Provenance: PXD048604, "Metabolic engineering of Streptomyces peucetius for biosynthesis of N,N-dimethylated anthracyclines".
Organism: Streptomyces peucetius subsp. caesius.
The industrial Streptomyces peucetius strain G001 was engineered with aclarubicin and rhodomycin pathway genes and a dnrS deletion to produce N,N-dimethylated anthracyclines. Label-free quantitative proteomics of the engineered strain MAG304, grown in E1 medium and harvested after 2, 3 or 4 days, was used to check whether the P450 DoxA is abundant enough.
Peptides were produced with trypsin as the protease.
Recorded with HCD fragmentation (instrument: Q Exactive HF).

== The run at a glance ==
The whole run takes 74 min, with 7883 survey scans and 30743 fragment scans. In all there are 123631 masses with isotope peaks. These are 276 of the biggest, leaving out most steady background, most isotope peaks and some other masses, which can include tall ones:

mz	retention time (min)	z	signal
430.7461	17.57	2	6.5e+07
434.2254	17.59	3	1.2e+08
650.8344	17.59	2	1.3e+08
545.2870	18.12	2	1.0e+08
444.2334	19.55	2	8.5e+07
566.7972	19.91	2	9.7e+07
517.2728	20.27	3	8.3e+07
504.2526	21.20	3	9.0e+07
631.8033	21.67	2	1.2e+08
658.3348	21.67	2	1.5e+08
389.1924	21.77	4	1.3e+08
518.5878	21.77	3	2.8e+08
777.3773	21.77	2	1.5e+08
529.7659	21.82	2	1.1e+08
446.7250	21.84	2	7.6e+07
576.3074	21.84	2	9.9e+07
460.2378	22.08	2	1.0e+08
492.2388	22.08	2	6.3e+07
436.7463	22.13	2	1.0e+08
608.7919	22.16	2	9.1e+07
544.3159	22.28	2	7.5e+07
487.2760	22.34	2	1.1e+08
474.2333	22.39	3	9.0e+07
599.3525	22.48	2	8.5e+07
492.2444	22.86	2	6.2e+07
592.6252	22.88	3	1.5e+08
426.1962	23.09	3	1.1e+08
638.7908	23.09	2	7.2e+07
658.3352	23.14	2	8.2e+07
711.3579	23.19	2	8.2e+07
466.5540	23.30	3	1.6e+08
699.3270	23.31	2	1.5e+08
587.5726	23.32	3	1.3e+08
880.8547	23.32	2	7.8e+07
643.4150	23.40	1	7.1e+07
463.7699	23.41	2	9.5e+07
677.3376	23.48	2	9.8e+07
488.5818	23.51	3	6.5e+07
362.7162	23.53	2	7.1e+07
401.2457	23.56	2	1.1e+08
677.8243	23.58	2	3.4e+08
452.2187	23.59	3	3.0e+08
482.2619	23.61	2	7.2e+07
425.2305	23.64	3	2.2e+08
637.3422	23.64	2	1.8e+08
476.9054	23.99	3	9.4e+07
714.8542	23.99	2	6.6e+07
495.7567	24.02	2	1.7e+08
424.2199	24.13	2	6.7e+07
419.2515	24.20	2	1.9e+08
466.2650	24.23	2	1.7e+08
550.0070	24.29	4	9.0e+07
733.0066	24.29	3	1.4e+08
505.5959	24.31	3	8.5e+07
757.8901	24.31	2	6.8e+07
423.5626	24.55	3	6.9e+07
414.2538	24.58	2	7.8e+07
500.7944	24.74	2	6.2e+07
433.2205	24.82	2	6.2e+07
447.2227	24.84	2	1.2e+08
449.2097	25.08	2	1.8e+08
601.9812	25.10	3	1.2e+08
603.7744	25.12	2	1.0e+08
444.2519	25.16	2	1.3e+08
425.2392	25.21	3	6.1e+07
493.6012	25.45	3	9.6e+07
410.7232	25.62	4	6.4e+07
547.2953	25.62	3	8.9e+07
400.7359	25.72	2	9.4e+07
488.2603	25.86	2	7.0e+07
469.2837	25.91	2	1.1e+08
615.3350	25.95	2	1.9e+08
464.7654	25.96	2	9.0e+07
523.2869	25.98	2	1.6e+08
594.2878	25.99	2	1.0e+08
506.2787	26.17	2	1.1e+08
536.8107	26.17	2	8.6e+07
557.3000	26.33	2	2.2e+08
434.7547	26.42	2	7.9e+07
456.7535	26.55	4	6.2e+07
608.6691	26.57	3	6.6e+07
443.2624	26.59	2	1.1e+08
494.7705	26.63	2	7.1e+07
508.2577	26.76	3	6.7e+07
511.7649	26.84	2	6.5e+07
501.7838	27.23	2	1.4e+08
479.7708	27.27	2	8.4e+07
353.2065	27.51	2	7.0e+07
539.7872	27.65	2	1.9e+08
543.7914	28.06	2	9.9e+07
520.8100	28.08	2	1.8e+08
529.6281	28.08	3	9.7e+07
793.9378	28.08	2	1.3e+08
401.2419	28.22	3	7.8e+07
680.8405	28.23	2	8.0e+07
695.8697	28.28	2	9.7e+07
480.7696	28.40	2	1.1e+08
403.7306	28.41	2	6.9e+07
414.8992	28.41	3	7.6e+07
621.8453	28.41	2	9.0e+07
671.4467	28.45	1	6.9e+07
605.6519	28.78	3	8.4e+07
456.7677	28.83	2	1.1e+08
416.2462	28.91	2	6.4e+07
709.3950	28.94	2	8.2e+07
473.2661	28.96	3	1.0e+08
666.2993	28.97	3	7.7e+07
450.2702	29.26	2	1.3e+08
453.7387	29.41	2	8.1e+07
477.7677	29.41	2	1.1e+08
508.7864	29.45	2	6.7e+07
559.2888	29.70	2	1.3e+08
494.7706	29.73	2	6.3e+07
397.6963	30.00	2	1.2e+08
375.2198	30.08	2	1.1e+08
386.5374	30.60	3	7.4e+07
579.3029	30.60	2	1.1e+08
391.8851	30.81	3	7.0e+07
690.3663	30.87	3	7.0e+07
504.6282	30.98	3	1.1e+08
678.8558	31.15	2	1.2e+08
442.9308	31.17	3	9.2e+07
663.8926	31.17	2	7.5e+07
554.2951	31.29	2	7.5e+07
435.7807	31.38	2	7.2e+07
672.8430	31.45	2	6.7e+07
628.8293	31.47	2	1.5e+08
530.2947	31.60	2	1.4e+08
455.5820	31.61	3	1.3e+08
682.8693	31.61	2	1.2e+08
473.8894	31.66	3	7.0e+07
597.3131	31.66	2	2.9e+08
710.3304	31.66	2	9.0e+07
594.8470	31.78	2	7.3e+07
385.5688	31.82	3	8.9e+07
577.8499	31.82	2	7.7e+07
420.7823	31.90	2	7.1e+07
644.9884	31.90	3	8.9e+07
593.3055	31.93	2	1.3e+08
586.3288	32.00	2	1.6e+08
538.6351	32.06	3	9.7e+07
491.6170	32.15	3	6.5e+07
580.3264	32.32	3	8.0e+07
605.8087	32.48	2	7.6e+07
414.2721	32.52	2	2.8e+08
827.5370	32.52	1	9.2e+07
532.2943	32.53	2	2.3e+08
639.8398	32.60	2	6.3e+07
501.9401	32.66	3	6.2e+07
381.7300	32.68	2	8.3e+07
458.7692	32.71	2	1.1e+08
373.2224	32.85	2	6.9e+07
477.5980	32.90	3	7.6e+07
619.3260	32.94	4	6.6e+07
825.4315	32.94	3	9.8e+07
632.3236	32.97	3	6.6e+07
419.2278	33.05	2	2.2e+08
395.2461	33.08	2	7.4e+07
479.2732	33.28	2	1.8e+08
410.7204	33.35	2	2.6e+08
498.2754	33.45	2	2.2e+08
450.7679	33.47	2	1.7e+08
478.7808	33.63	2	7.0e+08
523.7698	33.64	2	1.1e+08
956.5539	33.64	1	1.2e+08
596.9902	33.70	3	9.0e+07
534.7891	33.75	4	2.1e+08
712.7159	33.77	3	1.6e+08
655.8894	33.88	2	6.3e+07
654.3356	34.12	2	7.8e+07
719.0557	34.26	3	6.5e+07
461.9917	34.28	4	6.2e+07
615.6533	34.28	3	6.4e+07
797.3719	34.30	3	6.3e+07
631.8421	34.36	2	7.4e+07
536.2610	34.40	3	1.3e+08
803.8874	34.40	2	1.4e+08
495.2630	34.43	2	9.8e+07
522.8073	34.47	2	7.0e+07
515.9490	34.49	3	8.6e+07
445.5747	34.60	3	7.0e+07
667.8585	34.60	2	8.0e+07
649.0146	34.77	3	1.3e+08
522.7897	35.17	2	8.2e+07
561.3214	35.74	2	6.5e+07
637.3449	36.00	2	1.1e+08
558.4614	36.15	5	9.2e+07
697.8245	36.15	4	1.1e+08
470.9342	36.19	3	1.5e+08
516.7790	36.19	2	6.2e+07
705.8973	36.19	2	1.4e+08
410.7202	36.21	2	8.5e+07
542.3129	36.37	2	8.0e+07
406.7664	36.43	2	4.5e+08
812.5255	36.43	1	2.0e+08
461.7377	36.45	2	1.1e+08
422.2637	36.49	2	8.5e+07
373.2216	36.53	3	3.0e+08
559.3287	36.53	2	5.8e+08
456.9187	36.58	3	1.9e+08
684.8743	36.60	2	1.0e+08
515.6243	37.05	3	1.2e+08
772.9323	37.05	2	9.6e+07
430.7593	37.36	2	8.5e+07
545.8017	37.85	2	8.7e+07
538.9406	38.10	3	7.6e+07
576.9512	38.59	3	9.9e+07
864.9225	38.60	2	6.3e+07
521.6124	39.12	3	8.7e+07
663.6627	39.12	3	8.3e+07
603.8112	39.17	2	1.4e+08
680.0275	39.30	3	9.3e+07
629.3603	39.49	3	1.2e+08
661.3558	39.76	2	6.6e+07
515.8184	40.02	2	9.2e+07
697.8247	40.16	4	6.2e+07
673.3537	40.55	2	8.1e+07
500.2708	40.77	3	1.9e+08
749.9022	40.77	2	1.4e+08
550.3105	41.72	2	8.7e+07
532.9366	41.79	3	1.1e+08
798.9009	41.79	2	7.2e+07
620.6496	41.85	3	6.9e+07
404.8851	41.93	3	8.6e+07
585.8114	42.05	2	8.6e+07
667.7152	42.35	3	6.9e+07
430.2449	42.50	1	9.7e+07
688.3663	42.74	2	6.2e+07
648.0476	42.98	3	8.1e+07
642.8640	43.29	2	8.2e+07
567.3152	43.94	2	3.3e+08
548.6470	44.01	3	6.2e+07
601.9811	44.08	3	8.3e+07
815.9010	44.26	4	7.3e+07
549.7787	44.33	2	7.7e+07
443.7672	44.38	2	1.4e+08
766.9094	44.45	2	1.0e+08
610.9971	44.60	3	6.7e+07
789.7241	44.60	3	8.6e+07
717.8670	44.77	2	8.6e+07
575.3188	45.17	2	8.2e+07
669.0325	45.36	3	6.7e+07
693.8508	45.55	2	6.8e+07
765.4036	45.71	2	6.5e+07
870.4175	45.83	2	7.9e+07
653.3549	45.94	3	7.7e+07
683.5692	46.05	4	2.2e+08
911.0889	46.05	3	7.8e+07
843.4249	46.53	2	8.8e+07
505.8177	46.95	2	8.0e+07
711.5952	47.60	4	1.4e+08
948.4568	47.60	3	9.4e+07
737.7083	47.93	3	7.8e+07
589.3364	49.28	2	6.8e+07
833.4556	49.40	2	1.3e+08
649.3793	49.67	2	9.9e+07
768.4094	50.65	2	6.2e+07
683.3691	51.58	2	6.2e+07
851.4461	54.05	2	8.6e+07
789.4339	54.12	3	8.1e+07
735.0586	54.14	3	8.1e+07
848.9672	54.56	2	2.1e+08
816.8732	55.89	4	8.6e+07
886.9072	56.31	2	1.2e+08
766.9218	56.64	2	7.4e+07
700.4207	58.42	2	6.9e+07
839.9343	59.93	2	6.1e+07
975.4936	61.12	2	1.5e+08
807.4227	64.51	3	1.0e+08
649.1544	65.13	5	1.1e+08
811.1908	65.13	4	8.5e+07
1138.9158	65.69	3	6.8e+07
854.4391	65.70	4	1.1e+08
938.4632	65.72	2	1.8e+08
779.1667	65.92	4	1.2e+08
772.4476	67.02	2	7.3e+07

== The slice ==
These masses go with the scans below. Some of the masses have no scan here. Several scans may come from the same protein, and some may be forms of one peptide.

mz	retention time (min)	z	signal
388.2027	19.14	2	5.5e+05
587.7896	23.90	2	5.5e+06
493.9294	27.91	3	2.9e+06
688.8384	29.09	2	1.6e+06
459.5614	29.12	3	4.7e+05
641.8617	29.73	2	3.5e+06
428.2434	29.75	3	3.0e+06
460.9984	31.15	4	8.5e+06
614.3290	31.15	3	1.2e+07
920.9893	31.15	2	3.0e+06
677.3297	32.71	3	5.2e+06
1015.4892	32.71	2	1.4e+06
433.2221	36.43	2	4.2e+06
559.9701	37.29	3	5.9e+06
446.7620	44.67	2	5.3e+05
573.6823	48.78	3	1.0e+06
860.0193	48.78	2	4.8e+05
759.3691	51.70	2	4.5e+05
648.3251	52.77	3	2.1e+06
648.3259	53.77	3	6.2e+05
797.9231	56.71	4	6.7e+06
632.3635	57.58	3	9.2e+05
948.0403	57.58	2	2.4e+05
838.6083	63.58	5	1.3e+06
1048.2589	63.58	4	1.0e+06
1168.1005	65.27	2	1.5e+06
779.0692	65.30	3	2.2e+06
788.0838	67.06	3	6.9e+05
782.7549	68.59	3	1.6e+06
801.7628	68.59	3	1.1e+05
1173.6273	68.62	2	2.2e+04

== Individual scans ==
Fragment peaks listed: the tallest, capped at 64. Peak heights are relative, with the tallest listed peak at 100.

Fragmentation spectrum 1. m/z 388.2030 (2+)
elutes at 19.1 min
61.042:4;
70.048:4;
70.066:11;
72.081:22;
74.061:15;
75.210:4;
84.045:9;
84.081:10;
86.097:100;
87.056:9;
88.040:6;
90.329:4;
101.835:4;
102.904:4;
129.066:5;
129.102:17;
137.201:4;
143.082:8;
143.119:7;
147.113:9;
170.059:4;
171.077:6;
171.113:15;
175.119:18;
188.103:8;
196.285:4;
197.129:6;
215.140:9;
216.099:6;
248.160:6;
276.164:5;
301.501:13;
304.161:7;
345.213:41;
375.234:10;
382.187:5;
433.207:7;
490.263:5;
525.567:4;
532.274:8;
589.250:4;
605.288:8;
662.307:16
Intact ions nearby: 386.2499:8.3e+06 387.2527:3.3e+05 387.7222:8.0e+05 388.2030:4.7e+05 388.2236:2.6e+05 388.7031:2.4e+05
Peaks accounted for: 175.119 [y1 +R], 276.164 [y2 +T], 375.234 [y3 +V], 490.263 [y4 +D], 605.288 [y5 +D], 662.307 [y6 +G], 171.113 [b2 +LG], 143.119 [a2], 72.081 [V immonium], 74.061 [T immonium], 86.097 [L/I immonium], 88.040 [D immonium]
Match: LGDDVTR
Confidence: 99%
Next best: none close
Protein: Penicillin-binding transpeptidase domain-containing protein (OGH68_18770, A0ABY6I9C5)

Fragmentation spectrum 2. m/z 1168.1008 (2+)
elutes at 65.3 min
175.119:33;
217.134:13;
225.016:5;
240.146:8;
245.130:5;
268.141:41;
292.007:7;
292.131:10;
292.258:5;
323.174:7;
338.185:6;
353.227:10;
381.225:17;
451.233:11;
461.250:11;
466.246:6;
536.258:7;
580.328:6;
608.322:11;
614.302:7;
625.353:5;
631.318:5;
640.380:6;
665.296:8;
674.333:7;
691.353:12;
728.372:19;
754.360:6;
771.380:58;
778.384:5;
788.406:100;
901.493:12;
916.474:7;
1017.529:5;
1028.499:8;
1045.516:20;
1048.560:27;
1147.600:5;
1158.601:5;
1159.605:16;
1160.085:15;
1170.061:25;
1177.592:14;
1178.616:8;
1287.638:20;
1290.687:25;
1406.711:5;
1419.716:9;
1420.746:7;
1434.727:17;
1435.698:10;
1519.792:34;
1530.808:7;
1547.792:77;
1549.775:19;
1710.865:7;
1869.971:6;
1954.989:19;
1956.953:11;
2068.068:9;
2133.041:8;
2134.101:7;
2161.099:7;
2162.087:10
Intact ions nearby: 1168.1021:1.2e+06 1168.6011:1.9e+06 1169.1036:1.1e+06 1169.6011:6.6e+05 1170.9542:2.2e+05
Peaks accounted for: 175.119 [y1 +R], 338.185 [y2 +Y], 466.246 [y3 +Q], 691.353 [y5 +PQ], 901.493 [y7 +LP], 1048.560 [y8 +F], 1177.592 [y9 +E], 1290.687 [y10 +I], 1419.716 [y11 +E], 1710.865 [y13 +YQ], 1954.989 [y15 +PF], 2068.068 [y16 +L], 268.141 [b2 +[Gln->pyro-Glu]-QR], 381.225 [b3 +L], 625.353 [b5 +PF], 788.406 [b6 +Y], 916.474 [b7 +Q], 1045.516 [b8 +E], 1158.601 [b9 +I], 1287.638 [b10 +E], 1434.727 [b11 +F], 1547.792 [b12 +L], 1869.971 [b15 +PPQ], 2161.099 [b17 +QY], 674.333 [y5-NH3], 461.250 [b4-NH3], 608.322 [b5-NH3], 771.380 [b6-NH3], 1028.499 [b8-NH3], 240.146 [a2], 353.227 [a3], 1406.711 [a11], 1519.792 [a12], 1159.605 [parent-NH3++], 217.134 [internal-PF-CO], 245.130 [internal-PF], 292.131 [internal-YQ], 323.174 [internal-PPQ], 451.233 [internal-PPQQ], 665.296 [internal-PFYQE], 778.384 [internal-PFYQEI], 2162.087 [b17 M+1]
Match: [Gln->pyro-Glu]-QRLPFYQEIEFLPPQQYR
Confidence: 99%
Next best: none close

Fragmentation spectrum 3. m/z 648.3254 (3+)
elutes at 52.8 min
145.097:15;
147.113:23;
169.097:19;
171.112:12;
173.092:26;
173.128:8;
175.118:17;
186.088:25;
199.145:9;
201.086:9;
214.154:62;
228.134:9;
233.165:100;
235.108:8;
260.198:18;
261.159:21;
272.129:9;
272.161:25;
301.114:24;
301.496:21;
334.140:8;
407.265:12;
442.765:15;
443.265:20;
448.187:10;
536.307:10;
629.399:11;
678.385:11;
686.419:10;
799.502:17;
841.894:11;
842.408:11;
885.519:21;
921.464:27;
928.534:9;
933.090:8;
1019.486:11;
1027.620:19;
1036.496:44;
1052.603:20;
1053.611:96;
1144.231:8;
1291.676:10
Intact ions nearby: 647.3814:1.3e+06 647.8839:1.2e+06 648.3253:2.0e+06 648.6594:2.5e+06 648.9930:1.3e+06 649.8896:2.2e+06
Peaks accounted for: 147.113 [y1 +K], 260.198 [y2 +L], 407.265 [y3 +F], 536.307 [y4 +E], 678.385 [y6 +AA], 921.464 [y9 +GGE], 1036.496 [y10 +N[Deamidated]], 841.894 [y16++], 261.159 [b2 +FL], 233.165 [a2], 301.114 [internal-NAD], 334.140 [internal-ADF]
Match: FLNADFAKN[Deamidated]GGEAAEFLK
Confidence: 85%
Next best: none close

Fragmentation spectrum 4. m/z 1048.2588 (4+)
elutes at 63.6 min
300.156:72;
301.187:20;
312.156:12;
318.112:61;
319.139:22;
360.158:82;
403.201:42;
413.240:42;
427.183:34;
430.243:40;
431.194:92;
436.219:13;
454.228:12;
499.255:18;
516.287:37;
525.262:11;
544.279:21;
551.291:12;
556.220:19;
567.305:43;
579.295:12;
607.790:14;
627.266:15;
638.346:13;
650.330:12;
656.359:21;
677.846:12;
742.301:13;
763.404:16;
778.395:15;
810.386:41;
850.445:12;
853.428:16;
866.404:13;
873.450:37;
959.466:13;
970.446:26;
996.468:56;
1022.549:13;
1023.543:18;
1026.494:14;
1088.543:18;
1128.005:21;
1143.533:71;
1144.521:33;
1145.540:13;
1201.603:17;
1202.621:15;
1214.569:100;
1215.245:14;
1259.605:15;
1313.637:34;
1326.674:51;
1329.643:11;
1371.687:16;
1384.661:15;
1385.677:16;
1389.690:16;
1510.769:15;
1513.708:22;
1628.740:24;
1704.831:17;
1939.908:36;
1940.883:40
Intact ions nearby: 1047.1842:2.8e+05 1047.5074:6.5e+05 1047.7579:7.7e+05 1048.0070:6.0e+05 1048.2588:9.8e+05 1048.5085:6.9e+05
Peaks accounted for: 430.243 [y4], 567.305 [y5 +H], 810.386 [y7 +NE], 996.468 [y8 +W], 1143.533 [y9 +F], 1214.569 [y10 +A], 607.790 [y10++], 1313.637 [y11 +V], 1384.661 [y12 +A], 1513.708 [y13 +E], 1628.740 [y14 +D], 1939.908 [y17 +PDV], 970.446 [y17++], 1128.005 [y20++ +PSM], 1215.245 [y34+++], 360.158 [b3 +LMD], 431.194 [b4 +A], 544.279 [b5 +L], 403.201 [a4], 516.287 [a5], 300.156 [internal-DAL], 312.156 [internal-PDV], 318.112 [internal-MDA], 427.183 [internal-PDVD], 556.220 [internal-PDVDE], 627.266 [internal-PDVDEA]
Match: LMDALPSGSHLALSHTITSPSMPDVDEAVAFWNEHGTPR with an M+3 precursor
Confidence: 90%
Next best: none close

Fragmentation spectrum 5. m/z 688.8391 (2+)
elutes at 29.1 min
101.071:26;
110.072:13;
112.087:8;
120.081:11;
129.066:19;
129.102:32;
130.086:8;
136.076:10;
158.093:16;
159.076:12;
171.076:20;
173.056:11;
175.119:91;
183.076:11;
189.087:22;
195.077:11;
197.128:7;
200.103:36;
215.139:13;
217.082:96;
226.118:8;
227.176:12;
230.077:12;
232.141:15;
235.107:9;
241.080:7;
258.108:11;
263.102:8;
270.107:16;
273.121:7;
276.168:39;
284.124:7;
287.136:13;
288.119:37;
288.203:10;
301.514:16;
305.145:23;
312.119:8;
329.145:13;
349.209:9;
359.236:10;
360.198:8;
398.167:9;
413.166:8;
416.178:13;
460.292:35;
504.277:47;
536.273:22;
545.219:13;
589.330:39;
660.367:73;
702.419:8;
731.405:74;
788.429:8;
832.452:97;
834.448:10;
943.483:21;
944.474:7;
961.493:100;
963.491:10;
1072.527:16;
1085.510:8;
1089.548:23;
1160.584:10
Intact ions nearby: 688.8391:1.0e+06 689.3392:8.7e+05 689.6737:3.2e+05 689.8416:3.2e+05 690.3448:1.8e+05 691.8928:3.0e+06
Peaks accounted for: 175.119 [y1 +R], 288.203 [y2 +L], 359.236 [y3 +A], 460.292 [y4 +T], 589.330 [y5 +E], 660.367 [y6 +A], 731.405 [y7 +A], 832.452 [y8 +T], 961.493 [y9 +E], 1089.548 [y10 +Q], 1160.584 [y11 +A], 217.082 [b2 +TD], 288.119 [b3 +A], 416.178 [b4 +Q], 545.219 [b5 +E], 158.093 [y1-NH3], 943.483 [y9-H2O], 944.474 [y9-NH3], 1072.527 [y10-NH3], 536.273 [y10-H2O++], 270.107 [b3-H2O], 398.167 [b4-H2O], 189.087 [a2], 200.103 [internal-AQ], 258.108 [internal-QE], 329.145 [internal-AQE], 101.071 [Q immonium], 112.087 [R-NH3 immonium]
Match: TDAQETAAETALR
Confidence: 99%
Next best: none close
Protein: HRDC domain-containing protein (OGH68_29145, A0ABY6IDP8)

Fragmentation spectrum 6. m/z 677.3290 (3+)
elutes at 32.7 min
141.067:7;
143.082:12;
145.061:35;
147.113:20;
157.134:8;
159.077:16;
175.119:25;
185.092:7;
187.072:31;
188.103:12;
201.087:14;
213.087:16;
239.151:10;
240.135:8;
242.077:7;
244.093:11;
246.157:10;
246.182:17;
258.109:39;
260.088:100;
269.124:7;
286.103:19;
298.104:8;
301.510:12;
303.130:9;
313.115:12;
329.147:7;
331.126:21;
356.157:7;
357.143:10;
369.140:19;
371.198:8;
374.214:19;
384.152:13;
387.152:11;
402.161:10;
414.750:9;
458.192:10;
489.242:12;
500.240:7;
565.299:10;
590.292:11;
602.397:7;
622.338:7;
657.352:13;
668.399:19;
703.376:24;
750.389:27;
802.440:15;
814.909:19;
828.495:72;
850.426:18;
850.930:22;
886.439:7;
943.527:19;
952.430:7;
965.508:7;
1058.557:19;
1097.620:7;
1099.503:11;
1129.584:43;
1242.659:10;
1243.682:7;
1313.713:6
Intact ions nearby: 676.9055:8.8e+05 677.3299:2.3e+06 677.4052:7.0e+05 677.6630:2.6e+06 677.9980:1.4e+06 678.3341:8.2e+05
Peaks accounted for: 147.113 [y1 +K], 246.182 [y2 +V], 602.397 [y5 +RTV], 828.495 [y7 +PE], 414.750 [y7++], 943.527 [y8 +D], 1058.557 [y9 +D], 1129.584 [y10 +A], 565.299 [y10++], 1242.659 [y11 +I], 1313.713 [y12 +A], 657.352 [y12++], 750.389 [y14++ +GE], 814.909 [y15++ +E], 850.426 [y16++ +A], 145.061 [b2 +SG], 260.088 [b3 +D], 331.126 [b4 +A], 402.161 [b5 +A], 242.077 [b3-H2O], 313.115 [b4-H2O], 384.152 [b5-H2O], 303.130 [a4], 143.082 [internal-AA], 159.077 [internal-DA-CO], 185.092 [internal-DP-CO], 187.072 [internal-DA], 201.087 [internal-AE], 213.087 [internal-DP], 244.093 [internal-GDA], 258.109 [internal-DAA], 329.147 [internal-AAEG], 387.152 [internal-DAAE], 850.930 [y16++ M+1]
Match: SGDAAEGEAIADDPERTVVK
Confidence: 99%
Next best: none close

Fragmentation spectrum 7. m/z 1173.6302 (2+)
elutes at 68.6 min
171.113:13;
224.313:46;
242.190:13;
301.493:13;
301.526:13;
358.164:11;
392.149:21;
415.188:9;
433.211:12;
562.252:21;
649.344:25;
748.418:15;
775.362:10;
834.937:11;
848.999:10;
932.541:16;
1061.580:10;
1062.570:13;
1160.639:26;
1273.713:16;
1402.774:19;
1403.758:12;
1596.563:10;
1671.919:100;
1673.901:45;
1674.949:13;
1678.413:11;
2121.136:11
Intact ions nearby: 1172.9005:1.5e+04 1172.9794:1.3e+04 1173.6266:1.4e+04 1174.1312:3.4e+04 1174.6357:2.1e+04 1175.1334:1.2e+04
Peaks accounted for: 649.344 [y6], 748.418 [y7 +V], 932.541 [y9 +AL], 1061.580 [y10 +E], 1160.639 [y11 +V], 1273.713 [y12 +L], 1402.774 [y13 +E], 1671.919 [y16 +PTA], 171.113 [b2 +AV], 433.211 [b4 +FD], 562.252 [b5 +E], 358.164 [internal-DEL], 392.149 [internal-FDE]
Match: AVFDELPTAELVEALVGGMTKR
Confidence: 99%
Next best: none close

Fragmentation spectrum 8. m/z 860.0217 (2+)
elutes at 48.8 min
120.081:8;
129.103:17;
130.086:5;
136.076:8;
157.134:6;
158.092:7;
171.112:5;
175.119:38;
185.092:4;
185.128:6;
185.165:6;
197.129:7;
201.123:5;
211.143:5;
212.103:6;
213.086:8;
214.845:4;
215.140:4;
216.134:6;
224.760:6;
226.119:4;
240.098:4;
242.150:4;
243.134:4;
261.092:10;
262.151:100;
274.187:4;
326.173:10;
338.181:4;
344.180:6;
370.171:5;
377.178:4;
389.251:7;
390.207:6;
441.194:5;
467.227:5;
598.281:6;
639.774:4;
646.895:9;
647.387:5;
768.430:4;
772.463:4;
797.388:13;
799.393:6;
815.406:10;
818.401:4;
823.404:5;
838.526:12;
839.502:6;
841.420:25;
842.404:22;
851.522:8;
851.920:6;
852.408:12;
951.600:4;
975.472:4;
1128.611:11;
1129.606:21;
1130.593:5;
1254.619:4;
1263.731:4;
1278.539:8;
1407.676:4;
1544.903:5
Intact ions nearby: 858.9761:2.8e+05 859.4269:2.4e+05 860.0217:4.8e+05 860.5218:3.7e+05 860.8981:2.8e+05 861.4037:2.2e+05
Peaks accounted for: 175.119 [y1 +R], 838.526 [y8], 951.600 [y9 +I], 646.895 [y12++ +QGR], 185.128 [b2 +AL], 768.430 [b7], 1263.731 [b12], 1544.903 [b15 +PIA], 158.092 [y1-NH3], 157.134 [a2]
Match: ALLEQGRIPVVSPIAR
Confidence: 90%
Next best: none close

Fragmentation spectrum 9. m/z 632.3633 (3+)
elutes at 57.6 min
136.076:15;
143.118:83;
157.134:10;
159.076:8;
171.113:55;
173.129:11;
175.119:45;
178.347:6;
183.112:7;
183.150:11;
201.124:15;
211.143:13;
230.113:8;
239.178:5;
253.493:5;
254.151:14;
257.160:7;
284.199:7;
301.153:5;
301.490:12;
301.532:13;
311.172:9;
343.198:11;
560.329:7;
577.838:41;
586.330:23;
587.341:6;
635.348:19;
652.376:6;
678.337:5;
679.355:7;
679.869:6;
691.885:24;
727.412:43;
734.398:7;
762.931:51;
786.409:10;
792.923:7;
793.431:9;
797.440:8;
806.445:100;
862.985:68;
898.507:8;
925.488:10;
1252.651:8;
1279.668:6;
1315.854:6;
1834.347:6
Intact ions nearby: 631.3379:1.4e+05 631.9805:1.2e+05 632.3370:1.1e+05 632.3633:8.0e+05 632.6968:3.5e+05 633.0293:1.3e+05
Peaks accounted for: 175.119 [y1 +R], 586.330 [y6], 786.409 [y8 +AE], 577.838 [y11++ +VIR], 635.348 [y12++ +D], 691.885 [y13++ +L], 727.412 [y14++ +A], 762.931 [y15++ +A], 806.445 [y16++ +S], 862.985 [y17++ +L], 171.113 [b2 +AV], 284.199 [b3 +L], 257.160 [y2-NH3], 925.488 [y9-NH3], 1252.651 [y12-NH3], 797.440 [y16-H2O++], 143.118 [a2], 159.076 [internal-SA], 173.129 [internal-LS-CO], 183.112 [internal-LS-H2O], 201.124 [internal-LS], 230.113 [internal-SAA], 343.198 [internal-LSAA]
Match: AVLSAALDVIRAEGPSAVR
Confidence: 99%
Next best: none close

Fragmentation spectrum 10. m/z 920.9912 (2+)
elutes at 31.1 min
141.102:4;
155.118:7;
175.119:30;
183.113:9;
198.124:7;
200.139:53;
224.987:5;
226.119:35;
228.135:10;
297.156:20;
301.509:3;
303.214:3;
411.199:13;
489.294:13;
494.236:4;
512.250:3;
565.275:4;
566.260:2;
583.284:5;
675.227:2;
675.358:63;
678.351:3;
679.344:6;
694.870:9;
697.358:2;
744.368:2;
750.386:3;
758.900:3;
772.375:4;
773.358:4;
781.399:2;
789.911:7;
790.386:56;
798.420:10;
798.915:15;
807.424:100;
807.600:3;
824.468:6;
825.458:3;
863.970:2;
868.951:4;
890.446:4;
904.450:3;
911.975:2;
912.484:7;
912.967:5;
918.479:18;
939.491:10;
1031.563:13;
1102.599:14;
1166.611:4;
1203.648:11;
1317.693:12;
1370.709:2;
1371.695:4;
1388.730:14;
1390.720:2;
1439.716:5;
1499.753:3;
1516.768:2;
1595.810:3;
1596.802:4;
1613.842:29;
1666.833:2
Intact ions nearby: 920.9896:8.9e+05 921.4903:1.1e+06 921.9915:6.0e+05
Peaks accounted for: 175.119 [y1 +R], 303.214 [y2 +K], 489.294 [y3 +W], 675.358 [y5 +GE], 790.386 [y6 +N[Deamidated]], 918.479 [y7 +K], 1031.563 [y8 +L], 1102.599 [y9 +A], 1203.648 [y10 +T], 1317.693 [y11 +N], 1388.730 [y12 +A], 694.870 [y12++], 758.900 [y13++ +Q], 1613.842 [y14 +P], 807.424 [y14++], 863.970 [y15++ +I], 228.135 [b2 +NI], 1166.611 [b11], 772.375 [y6-H2O], 773.358 [y6-NH3], 1370.709 [y12-H2O], 1371.695 [y12-NH3], 1499.753 [y13-NH3], 750.386 [y13-NH3++], 1596.802 [y14-NH3], 798.420 [y14-H2O++], 798.915 [y14-NH3++], 200.139 [a2], 911.975 [parent-H2O++], 912.484 [parent-NH3++], 198.124 [internal-PQ-CO], 226.119 [internal-PQ], 297.156 [internal-PQA], 411.199 [internal-PQAN], 512.250 [internal-PQANT], 583.284 [internal-PQANTA]
Match: NIPQANTALKN[Deamidated]GEWKR
Confidence: 99%
Next best: none close

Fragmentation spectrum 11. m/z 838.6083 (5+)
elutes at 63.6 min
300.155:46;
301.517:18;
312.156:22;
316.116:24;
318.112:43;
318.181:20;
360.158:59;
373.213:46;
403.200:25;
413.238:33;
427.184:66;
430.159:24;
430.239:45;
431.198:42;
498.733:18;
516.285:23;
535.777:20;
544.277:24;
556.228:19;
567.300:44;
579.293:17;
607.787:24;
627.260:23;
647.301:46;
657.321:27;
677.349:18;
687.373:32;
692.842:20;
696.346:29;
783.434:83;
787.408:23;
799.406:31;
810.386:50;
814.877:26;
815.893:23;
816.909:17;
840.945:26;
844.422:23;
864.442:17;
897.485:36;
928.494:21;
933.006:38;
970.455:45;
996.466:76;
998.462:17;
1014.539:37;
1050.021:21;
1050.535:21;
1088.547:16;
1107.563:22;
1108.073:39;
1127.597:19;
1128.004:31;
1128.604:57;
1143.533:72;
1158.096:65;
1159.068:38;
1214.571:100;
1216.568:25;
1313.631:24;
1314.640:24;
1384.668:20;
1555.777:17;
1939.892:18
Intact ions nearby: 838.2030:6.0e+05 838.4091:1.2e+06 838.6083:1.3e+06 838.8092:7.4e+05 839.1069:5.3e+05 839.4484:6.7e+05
Peaks accounted for: 373.213 [y3 +TPR], 430.239 [y4 +G], 567.300 [y5 +H], 696.346 [y6 +E], 810.386 [y7 +N], 996.466 [y8 +W], 498.733 [y8++], 1143.533 [y9 +F], 1214.571 [y10 +A], 607.787 [y10++], 1313.631 [y11 +V], 657.321 [y11++], 1384.668 [y12 +A], 692.842 [y12++], 814.877 [y14++ +DE], 1939.892 [y17 +PDV], 970.455 [y17++], 647.301 [y17+++], 1128.004 [y20++ +PSM], 360.158 [b3 +LMD], 431.198 [b4 +A], 544.277 [b5 +L], 677.349 [b20+++], 1050.021 [b21-H2O++], 403.200 [a4], 516.285 [a5], 300.155 [internal-DAL], 312.156 [internal-PDV], 316.116 [internal-DEA], 318.112 [internal-MDA], 318.181 [internal-VAF], 427.184 [internal-PDVD], 627.260 [internal-PDVDEA], 1314.640 [y11 M+1]
Match: LMDALPSGSHLALSHTITSPSMPDVDEAVAFWNEHGTPR with an M+2 precursor
Confidence: 90%
Next best: none close

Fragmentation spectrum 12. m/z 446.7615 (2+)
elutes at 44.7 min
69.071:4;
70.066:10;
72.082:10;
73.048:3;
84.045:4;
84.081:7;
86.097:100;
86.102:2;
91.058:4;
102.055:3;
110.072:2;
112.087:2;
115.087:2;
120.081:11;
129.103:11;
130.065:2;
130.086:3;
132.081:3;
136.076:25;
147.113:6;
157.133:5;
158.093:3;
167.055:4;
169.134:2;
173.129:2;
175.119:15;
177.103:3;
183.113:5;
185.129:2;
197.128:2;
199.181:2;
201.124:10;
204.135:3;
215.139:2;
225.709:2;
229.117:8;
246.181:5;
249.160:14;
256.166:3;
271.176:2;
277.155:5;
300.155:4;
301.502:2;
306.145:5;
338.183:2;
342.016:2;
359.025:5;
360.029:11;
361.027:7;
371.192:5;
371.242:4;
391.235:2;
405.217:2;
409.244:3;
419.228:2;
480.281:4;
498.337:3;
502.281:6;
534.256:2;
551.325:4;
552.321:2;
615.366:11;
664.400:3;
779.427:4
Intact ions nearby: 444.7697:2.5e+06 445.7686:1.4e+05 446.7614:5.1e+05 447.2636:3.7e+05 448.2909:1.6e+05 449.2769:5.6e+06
Peaks accounted for: 147.113 [y1 +K], 246.181 [y2 +V], 409.244 [y3 +Y], 480.281 [y4 +A], 664.400 [y6 +IA], 779.427 [y7 +D], 229.117 [b2 +ID], 129.103 [y1-H2O], 130.086 [y1-NH3], 391.235 [y3-H2O], 201.124 [a2], 157.133 [internal-IA-CO], 185.129 [internal-IA], 256.166 [internal-IAA], 300.155 [internal-DIA], 306.145 [internal-AAY], 371.192 [internal-DIAA], 419.228 [internal-IAAY], 72.082 [V immonium], 84.081 [K-NH3 immonium], 86.097 [L/I immonium], 136.076 [Y immonium]
Match: IDIAAYVK
Confidence: 99%
Next best: none close

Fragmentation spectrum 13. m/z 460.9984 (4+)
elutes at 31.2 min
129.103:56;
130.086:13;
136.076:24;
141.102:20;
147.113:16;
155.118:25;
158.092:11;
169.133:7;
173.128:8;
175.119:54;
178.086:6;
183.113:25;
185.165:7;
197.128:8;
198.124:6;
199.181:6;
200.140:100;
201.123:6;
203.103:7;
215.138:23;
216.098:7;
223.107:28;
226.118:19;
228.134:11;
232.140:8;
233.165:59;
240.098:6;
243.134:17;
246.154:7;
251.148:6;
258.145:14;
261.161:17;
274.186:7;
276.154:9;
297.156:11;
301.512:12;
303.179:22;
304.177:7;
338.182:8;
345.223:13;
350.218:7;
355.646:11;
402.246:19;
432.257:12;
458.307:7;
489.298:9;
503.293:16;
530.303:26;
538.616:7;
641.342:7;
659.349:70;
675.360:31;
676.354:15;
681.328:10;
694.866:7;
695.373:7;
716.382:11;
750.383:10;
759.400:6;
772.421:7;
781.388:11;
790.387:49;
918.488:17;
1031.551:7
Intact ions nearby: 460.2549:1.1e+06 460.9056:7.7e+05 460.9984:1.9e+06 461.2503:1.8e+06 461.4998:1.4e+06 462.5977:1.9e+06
The same neutral mass as scan 10, at another charge and at about the same time. Shared peaks include scan 10's b2, y1, y3, y5, y6, y7, y8 and y12++.
Peaks accounted for: 175.119 [y1 +R], 489.298 [y3 +WK], 675.360 [y5 +GE], 338.182 [y5++], 790.387 [y6 +N[Deamidated]], 918.488 [y7 +K], 1031.551 [y8 +L], 659.349 [y11++ +NTA], 694.866 [y12++ +A], 538.616 [y14+++ +PQ], 228.134 [b2 +NI], 158.092 [y1-NH3], 750.383 [y13-NH3++], 200.140 [a2], 297.156 [internal-PQA], 695.373 [y12++ M+1]
Match: NIPQANTALKN[Deamidated]GEWKR
Confidence: 99%
Next best: none close

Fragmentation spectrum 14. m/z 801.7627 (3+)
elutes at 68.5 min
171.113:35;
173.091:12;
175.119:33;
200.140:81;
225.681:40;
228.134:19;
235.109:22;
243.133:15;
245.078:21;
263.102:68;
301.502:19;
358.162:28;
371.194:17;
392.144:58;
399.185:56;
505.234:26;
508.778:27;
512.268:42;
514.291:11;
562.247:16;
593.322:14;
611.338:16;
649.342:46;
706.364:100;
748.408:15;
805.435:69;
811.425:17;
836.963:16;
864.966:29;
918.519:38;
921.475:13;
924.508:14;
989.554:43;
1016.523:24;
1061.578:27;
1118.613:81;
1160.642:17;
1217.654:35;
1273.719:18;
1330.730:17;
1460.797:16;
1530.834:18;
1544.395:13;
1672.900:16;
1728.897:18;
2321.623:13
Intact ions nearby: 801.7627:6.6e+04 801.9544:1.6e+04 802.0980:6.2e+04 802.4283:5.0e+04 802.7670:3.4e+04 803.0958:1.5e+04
Compared with scan 7, this peptide measures about 57.02 Da heavier. Recurring here: scan 7's b2 and b5. Moved by the same mass: scan 7's y6 to 706.364, y7 to 805.435, y9 to 989.554, y10 to 1118.613, y11 to 1217.654.
Peaks accounted for: 175.119 [y1 +R], 649.342 [y5], 706.364 [y6 +G], 805.435 [y7 +V], 918.519 [y8 +L], 989.554 [y9 +A], 1118.613 [y10 +E], 1217.654 [y11 +V], 1330.730 [y12 +L], 1530.834 [y14 +AE], 1728.897 [y16 +PT], 864.966 [y16++], 171.113 [b2 +AV], 562.247 [b5 +FDE], 173.091 [internal-TA], 235.109 [internal-FD-CO], 243.133 [internal-EL], 245.078 [internal-DE], 263.102 [internal-FD], 358.162 [internal-DEL], 392.144 [internal-FDE], 399.185 [internal-PTAE], 512.268 [internal-PTAEL], 611.338 [internal-PTAELV]
Match: AVFDELPTAELVEALVGGMTK[Carbamidomethyl]R
Confidence: 65%
Next best: AVFDELPTAELVEALVGGM[Carbamidomethyl]TKR (10%)

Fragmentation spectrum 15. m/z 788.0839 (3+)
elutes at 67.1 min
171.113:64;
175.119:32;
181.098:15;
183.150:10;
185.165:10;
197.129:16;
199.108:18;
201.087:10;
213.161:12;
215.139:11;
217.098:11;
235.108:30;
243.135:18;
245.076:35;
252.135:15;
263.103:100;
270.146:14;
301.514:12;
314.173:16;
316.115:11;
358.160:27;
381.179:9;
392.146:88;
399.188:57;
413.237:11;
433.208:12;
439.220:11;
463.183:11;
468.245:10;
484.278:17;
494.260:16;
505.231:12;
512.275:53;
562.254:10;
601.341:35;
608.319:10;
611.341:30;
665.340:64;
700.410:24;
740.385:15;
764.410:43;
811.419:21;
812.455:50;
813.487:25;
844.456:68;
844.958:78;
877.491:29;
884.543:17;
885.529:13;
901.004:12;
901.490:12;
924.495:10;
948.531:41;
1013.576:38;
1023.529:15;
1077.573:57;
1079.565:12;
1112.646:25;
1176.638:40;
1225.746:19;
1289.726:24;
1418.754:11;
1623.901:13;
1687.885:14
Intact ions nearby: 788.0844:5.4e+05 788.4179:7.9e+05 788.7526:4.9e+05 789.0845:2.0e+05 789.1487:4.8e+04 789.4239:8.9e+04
Relative to scan 7, the neutral mass is about 15.98 Da heavier. Recurring here: scan 7's b2, b4 and b5. Shifted by that mass: scan 7's y6 to 665.340, y7 to 764.410, y9 to 948.531, y10 to 1077.573, y11 to 1176.638.
Peaks accounted for: 175.119 [y1 +R], 608.319 [y5], 665.340 [y6 +G], 764.410 [y7 +V], 877.491 [y8 +L], 948.531 [y9 +A], 1077.573 [y10 +E], 1176.638 [y11 +V], 1289.726 [y12 +L], 1418.754 [y13 +E], 1687.885 [y16 +PTA], 844.456 [y16++], 901.004 [y17++ +L], 171.113 [b2 +AV], 433.208 [b4 +FD], 562.254 [b5 +E], 601.341 [y6-CH4SO], 700.410 [y7-CH4SO], 1013.576 [y10-CH4SO], 1112.646 [y11-CH4SO], 1623.901 [y16-CH4SO], 812.455 [y16-CH4SO++], 252.135 [internal-PTA-H2O], 270.146 [internal-PTA], 314.173 [internal-AEL], 358.160 [internal-DEL], 392.146 [internal-FDE], 399.188 [internal-PTAE], 413.237 [internal-AELV], 505.231 [internal-FDEL], 512.275 [internal-PTAEL], 611.341 [internal-PTAELV], 844.958 [y16++ M+1]
Match: AVFDELPTAELVEALVGGM[Oxidation]TKR
Confidence: 99%
Next best: none close

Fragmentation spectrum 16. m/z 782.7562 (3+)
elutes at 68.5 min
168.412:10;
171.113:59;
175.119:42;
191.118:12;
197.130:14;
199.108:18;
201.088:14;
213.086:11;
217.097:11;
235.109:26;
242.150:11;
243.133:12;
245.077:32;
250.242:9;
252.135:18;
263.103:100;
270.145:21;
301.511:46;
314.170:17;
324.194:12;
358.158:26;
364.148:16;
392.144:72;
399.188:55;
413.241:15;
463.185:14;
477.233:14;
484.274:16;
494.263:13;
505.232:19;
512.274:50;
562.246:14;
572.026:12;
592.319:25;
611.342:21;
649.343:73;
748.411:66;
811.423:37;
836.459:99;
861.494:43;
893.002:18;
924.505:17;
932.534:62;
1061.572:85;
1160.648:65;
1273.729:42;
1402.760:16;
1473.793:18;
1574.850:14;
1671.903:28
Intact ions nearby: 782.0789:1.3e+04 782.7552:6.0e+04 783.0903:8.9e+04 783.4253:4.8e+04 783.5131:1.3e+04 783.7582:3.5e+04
The same neutral mass as scan 7, in a different charge state and at about the same time. Recurring here: scan 7's y6, y7, y9, y10, y11, y12, y13 and y16.
Peaks accounted for: 175.119 [y1 +R], 592.319 [y5], 649.343 [y6 +G], 748.411 [y7 +V], 861.494 [y8 +L], 932.534 [y9 +A], 1061.572 [y10 +E], 1160.648 [y11 +V], 1273.729 [y12 +L], 1402.760 [y13 +E], 1473.793 [y14 +A], 1574.850 [y15 +T], 1671.903 [y16 +P], 836.459 [y16++], 893.002 [y17++ +L], 171.113 [b2 +AV], 562.246 [b5 +FDE], 199.108 [internal-PT], 201.088 [internal-AE], 235.109 [internal-FD-CO], 243.133 [internal-EL], 245.077 [internal-DE], 252.135 [internal-PTA-H2O], 263.103 [internal-FD], 270.145 [internal-PTA], 314.170 [internal-AEL], 358.158 [internal-DEL], 392.144 [internal-FDE], 399.188 [internal-PTAE], 413.241 [internal-AELV], 611.342 [internal-PTAELV]
Match: AVFDELPTAELVEALVGGMTKR
Confidence: 99%
Next best: none close

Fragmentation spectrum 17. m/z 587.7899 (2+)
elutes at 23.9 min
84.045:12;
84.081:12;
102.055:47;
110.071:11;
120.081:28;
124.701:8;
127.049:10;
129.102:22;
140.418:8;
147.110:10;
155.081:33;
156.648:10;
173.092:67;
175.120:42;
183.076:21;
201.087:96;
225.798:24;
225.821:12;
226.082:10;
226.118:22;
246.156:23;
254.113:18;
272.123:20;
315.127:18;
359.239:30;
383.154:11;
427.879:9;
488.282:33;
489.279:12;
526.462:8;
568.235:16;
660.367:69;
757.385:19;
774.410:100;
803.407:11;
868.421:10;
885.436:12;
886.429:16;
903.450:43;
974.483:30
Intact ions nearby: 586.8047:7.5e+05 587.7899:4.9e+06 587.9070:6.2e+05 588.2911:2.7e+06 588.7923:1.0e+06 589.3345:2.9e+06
Peaks accounted for: 175.120 [y1 +R], 246.156 [y2 +A], 359.239 [y3 +L], 488.282 [y4 +E], 660.367 [y6 +AT], 774.410 [y7 +N], 903.450 [y8 +E], 974.483 [y9 +A], 201.087 [b2 +EA], 272.123 [b3 +A], 757.385 [y7-NH3], 885.436 [y8-H2O], 886.429 [y8-NH3], 183.076 [b2-H2O], 254.113 [b3-H2O], 383.154 [b4-H2O], 568.235 [b6-H2O], 102.055 [a1], 173.092 [a2], 315.127 [internal-AEN], 84.045 [E-H2O immonium]
Match: EAAENATELAR
Confidence: 99%
Next best: none close

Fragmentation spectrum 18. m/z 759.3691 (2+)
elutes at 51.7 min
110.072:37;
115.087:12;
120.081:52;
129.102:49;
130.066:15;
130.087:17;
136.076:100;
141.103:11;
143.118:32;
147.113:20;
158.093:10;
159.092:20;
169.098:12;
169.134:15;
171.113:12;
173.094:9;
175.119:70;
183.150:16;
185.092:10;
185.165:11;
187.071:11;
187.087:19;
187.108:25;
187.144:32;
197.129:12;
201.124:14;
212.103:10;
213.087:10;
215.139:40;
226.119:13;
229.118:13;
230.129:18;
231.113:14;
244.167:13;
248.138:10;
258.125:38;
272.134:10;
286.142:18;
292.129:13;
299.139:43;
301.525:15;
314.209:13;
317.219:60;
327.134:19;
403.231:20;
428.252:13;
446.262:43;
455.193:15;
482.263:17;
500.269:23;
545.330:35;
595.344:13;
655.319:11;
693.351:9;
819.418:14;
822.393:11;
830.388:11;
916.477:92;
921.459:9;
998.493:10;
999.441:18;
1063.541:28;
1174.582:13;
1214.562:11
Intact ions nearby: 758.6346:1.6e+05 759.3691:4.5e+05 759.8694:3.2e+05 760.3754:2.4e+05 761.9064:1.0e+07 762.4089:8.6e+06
Peaks accounted for: 175.119 [y1 +R], 403.231 [y3 +ID], 819.418 [y7], 916.477 [y8 +P], 1063.541 [y9 +F], 327.134 [b2 +YY], 455.193 [b3 +Q], 158.093 [y1-NH3], 272.134 [y2-H2O], 1174.582 [y10-NH3], 299.139 [a2], 286.142 [internal-PST], 120.081 [F immonium], 136.076 [Y immonium]
Match: YYQFPSTLDIDR
Confidence: 99%
Next best: none close

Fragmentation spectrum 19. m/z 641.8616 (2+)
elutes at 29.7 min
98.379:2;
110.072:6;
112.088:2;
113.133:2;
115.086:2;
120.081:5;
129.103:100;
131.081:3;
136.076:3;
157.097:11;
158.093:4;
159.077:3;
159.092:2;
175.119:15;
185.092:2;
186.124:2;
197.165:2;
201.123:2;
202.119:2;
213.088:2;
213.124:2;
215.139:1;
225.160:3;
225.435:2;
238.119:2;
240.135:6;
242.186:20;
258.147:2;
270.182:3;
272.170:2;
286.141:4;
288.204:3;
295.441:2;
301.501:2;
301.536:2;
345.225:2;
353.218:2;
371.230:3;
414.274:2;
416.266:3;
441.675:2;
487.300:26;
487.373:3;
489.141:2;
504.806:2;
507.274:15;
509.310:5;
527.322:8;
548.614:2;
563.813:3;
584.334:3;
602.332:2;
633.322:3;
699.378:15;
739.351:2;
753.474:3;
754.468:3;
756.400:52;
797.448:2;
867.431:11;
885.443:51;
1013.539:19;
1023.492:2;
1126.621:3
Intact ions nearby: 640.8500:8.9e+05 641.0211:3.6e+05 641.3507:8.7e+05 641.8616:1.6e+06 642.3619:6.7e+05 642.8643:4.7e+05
Peaks accounted for: 175.119 [y1 +R], 288.204 [y2 +L], 345.225 [y3 +G], 416.266 [y4 +A], 487.300 [y5 +A], 602.332 [y6 +D], 699.378 [y7 +P], 756.400 [y8 +G], 885.443 [y9 +E], 1013.539 [y10 +K], 507.274 [y10++], 1126.621 [y11 +L], 563.813 [y11++], 157.097 [b2 +GV], 270.182 [b3 +L], 527.322 [b5 +KE], 584.334 [b6 +G], 158.093 [y1-NH3], 867.431 [y9-H2O], 509.310 [b5-H2O], 129.103 [a2], 242.186 [a3], 185.092 [internal-PD-CO], 213.088 [internal-PD], 240.135 [internal-KE-H2O], 258.147 [internal-KE], 353.218 [internal-LKE-H2O], 371.230 [internal-LKE], 112.088 [R-NH3 immonium]
Match: GVLKEGPDAAGLR
Confidence: 99%
Next best: none close

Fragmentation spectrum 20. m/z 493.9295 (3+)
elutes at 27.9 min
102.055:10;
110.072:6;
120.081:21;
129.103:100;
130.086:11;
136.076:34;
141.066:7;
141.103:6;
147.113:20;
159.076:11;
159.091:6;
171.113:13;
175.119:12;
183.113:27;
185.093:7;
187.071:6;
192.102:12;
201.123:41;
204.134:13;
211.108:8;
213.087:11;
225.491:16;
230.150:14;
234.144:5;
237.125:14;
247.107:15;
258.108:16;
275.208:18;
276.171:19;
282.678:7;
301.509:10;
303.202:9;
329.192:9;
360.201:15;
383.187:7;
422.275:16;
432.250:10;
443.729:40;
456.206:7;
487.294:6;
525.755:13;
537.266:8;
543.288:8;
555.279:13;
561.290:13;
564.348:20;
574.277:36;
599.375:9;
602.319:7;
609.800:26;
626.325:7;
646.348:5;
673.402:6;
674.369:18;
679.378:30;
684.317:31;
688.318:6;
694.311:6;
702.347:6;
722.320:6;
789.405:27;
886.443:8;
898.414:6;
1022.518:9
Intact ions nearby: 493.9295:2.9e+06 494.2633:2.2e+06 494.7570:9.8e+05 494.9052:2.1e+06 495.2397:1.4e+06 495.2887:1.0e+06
Peaks accounted for: 147.113 [y1 +K], 204.134 [y2 +G], 432.250 [y4 +ID], 383.187 [y6++ +WM[Oxidation]], 646.348 [y10++], 129.103 [y1-H2O], 130.086 [y1-NH3], 159.091 [W immonium]
Match: TSRTLRWM[Oxidation]IDGK
Confidence: 70%
Next best: none close
Apparently also in the isolation window: TPDIEEVGK, 2+, precursor 494.25. Ions: 303.202 [y3], 561.290 [y5], 674.369 [y6], 789.405 [y7]

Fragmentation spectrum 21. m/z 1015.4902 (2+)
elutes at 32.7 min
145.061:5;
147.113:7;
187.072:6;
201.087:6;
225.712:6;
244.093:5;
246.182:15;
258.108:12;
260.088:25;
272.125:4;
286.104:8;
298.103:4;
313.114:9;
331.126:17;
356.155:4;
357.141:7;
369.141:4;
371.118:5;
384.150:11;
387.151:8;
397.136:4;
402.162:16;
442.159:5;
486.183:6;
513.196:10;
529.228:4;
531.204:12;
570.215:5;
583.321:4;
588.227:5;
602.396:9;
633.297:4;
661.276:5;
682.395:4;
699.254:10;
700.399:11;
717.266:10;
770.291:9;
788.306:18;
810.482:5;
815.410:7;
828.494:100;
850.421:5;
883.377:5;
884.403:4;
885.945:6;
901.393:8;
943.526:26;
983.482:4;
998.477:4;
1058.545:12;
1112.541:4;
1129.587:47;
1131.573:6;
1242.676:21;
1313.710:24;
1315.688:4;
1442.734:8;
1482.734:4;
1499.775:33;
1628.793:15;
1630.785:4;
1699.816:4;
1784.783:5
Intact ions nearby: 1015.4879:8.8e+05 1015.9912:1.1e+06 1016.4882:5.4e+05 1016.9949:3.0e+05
The same neutral mass as scan 6, at another charge and at about the same time. Recurring here: scan 6's y5, y7, y8, y9, y10, y11, y12 and y16++.
Peaks accounted for: 147.113 [y1 +K], 246.182 [y2 +V], 602.396 [y5 +RTV], 828.494 [y7 +PE], 943.526 [y8 +D], 1058.545 [y9 +D], 1129.587 [y10 +A], 1242.676 [y11 +I], 1313.710 [y12 +A], 1442.734 [y13 +E], 1499.775 [y14 +G], 1628.793 [y15 +E], 850.421 [y16++ +A], 885.945 [y17++ +A], 145.061 [b2 +SG], 260.088 [b3 +D], 331.126 [b4 +A], 402.162 [b5 +A], 531.204 [b6 +E], 588.227 [b7 +G], 717.266 [b8 +E], 788.306 [b9 +A], 901.393 [b10 +I], 1784.783 [b18], 810.482 [y7-H2O], 1112.541 [y10-NH3], 1482.734 [y14-NH3], 313.114 [b4-H2O], 384.150 [b5-H2O], 513.196 [b6-H2O], 570.215 [b7-H2O], 699.254 [b8-H2O], 770.291 [b9-H2O], 883.377 [b10-H2O], 884.403 [b18-NH3++], 187.072 [internal-DA], 201.087 [internal-AE], 244.093 [internal-GDA], 258.108 [internal-DAA], 272.125 [internal-AAE], 387.151 [internal-DAAE], 583.321 [internal-PERTV]
Match: SGDAAEGEAIADDPERTVVK
Confidence: 99%
Next best: none close

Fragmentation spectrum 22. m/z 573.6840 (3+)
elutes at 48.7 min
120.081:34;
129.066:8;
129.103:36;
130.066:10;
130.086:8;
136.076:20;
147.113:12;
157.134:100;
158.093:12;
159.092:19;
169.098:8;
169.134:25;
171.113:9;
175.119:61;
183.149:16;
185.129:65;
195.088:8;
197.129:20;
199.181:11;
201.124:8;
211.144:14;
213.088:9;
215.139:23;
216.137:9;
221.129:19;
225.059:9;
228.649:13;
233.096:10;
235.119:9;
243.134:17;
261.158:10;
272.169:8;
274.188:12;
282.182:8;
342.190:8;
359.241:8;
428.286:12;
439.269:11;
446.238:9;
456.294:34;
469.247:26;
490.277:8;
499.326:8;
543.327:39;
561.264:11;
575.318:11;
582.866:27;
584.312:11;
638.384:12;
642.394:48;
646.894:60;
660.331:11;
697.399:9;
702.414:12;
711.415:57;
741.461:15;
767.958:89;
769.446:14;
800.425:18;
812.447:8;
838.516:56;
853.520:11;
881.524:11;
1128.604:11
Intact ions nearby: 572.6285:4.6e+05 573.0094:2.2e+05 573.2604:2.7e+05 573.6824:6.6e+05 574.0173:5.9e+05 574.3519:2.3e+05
The same neutral mass as scan 8, in a different charge state and at about the same time. Shared peaks include scan 8's b2, y1, y8 and y12++.
Peaks accounted for: 175.119 [y1 +R], 359.241 [y3 +IA], 456.294 [y4 +P], 228.649 [y4++], 543.327 [y5 +S], 272.169 [y5++], 642.394 [y6 +V], 741.461 [y7 +V], 838.516 [y8 +P], 582.866 [y11++ +GRI], 646.894 [y12++ +Q], 711.415 [y13++ +E], 767.958 [y14++ +L], 185.129 [b2 +AL], 881.524 [b8], 158.093 [y1-NH3], 439.269 [y4-NH3], 638.384 [y12-NH3++], 702.414 [y13-H2O++], 157.134 [a2], 169.134 [internal-PV-CO], 183.149 [internal-IP-CO], 197.129 [internal-PV], 211.144 [internal-IP], 215.139 [internal-LE-CO], 243.134 [internal-LE], 282.182 [internal-PIA], 342.190 [internal-QGR]
Match: ALLEQGRIPVVSPIAR
Confidence: 99%
Next best: none close

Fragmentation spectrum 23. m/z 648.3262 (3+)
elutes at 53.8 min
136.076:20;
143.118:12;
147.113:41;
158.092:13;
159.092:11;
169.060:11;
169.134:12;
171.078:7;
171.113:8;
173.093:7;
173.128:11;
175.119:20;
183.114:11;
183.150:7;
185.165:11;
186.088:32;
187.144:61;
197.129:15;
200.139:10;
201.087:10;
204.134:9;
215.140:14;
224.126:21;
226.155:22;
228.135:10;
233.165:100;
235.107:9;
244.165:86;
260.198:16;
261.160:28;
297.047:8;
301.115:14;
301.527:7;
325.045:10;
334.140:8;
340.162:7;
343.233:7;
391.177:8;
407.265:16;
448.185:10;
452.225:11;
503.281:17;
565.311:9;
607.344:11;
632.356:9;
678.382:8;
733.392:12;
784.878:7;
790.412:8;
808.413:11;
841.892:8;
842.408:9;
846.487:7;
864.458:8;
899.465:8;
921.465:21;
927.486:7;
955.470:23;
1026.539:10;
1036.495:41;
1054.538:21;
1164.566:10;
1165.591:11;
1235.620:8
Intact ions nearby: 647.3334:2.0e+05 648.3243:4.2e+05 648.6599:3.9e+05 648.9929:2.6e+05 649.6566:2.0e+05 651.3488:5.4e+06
Same precursor as scan 3. Recurring here: scan 3's b2, y1, y2, y3, y6, y9, y10 and y16++.
Peaks accounted for: 147.113 [y1 +K], 260.198 [y2 +L], 407.265 [y3 +F], 204.134 [y3++], 607.344 [y5 +AE], 678.382 [y6 +A], 864.458 [y8 +GE], 921.465 [y9 +G], 1036.495 [y10 +N[Deamidated]], 1235.620 [y12 +AK], 784.878 [y15++ +ADF], 841.892 [y16++ +N], 261.160 [b2 +FL], 452.225 [y9-H2O++], 233.165 [a2], 301.115 [internal-NAD], 334.140 [internal-ADF], 448.185 [internal-NADF]
Match: FLNADFAKN[Deamidated]GGEAAEFLK
Confidence: 99%
Next best: none close

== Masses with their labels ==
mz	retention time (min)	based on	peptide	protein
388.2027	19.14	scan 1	LGDDVTR	Penicillin-binding transpeptidase domain-containing protein (A0ABY6I9C5)
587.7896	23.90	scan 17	EAAENATELAR	-
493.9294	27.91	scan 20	TSRTLRWM[Oxidation]IDGK (uncertain)	-
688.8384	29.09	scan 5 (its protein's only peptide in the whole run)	TDAQETAAETALR	HRDC domain-containing protein (A0ABY6IDP8) (rests on one peptide)
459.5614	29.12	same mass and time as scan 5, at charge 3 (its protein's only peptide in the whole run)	TDAQETAAETALR	HRDC domain-containing protein (A0ABY6IDP8) (rests on one peptide)
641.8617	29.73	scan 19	GVLKEGPDAAGLR	-
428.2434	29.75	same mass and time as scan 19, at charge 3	GVLKEGPDAAGLR	-
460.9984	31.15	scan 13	NIPQANTALKN[Deamidated]GEWKR	-
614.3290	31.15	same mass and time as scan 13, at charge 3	NIPQANTALKN[Deamidated]GEWKR	-
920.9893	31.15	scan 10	NIPQANTALKN[Deamidated]GEWKR	-
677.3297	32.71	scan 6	SGDAAEGEAIADDPERTVVK	-
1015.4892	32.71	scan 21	SGDAAEGEAIADDPERTVVK	-
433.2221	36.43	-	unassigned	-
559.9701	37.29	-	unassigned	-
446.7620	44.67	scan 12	IDIAAYVK	-
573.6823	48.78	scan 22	ALLEQGRIPVVSPIAR	-
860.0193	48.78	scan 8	ALLEQGRIPVVSPIAR	-
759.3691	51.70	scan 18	YYQFPSTLDIDR	-
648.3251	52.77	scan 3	FLNADFAKN[Deamidated]GGEAAEFLK	-
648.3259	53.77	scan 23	FLNADFAKN[Deamidated]GGEAAEFLK	-
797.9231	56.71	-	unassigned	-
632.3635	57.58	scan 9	AVLSAALDVIRAEGPSAVR	-
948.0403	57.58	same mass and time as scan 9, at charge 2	AVLSAALDVIRAEGPSAVR	-
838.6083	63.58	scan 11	LMDALPSGSHLALSHTITSPSMPDVDEAVAFWNEHGTPR with an M+2 precursor	-
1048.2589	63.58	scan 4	LMDALPSGSHLALSHTITSPSMPDVDEAVAFWNEHGTPR with an M+3 precursor	-
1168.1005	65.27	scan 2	[Gln->pyro-Glu]-QRLPFYQEIEFLPPQQYR	-
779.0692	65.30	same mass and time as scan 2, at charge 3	[Gln->pyro-Glu]-QRLPFYQEIEFLPPQQYR	-
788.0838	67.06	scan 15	AVFDELPTAELVEALVGGM[Oxidation]TKR	-
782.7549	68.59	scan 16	AVFDELPTAELVEALVGGMTKR	-
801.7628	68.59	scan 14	AVFDELPTAELVEALVGGMTK[Carbamidomethyl]R (uncertain)	-
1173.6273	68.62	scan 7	AVFDELPTAELVEALVGGMTKR	-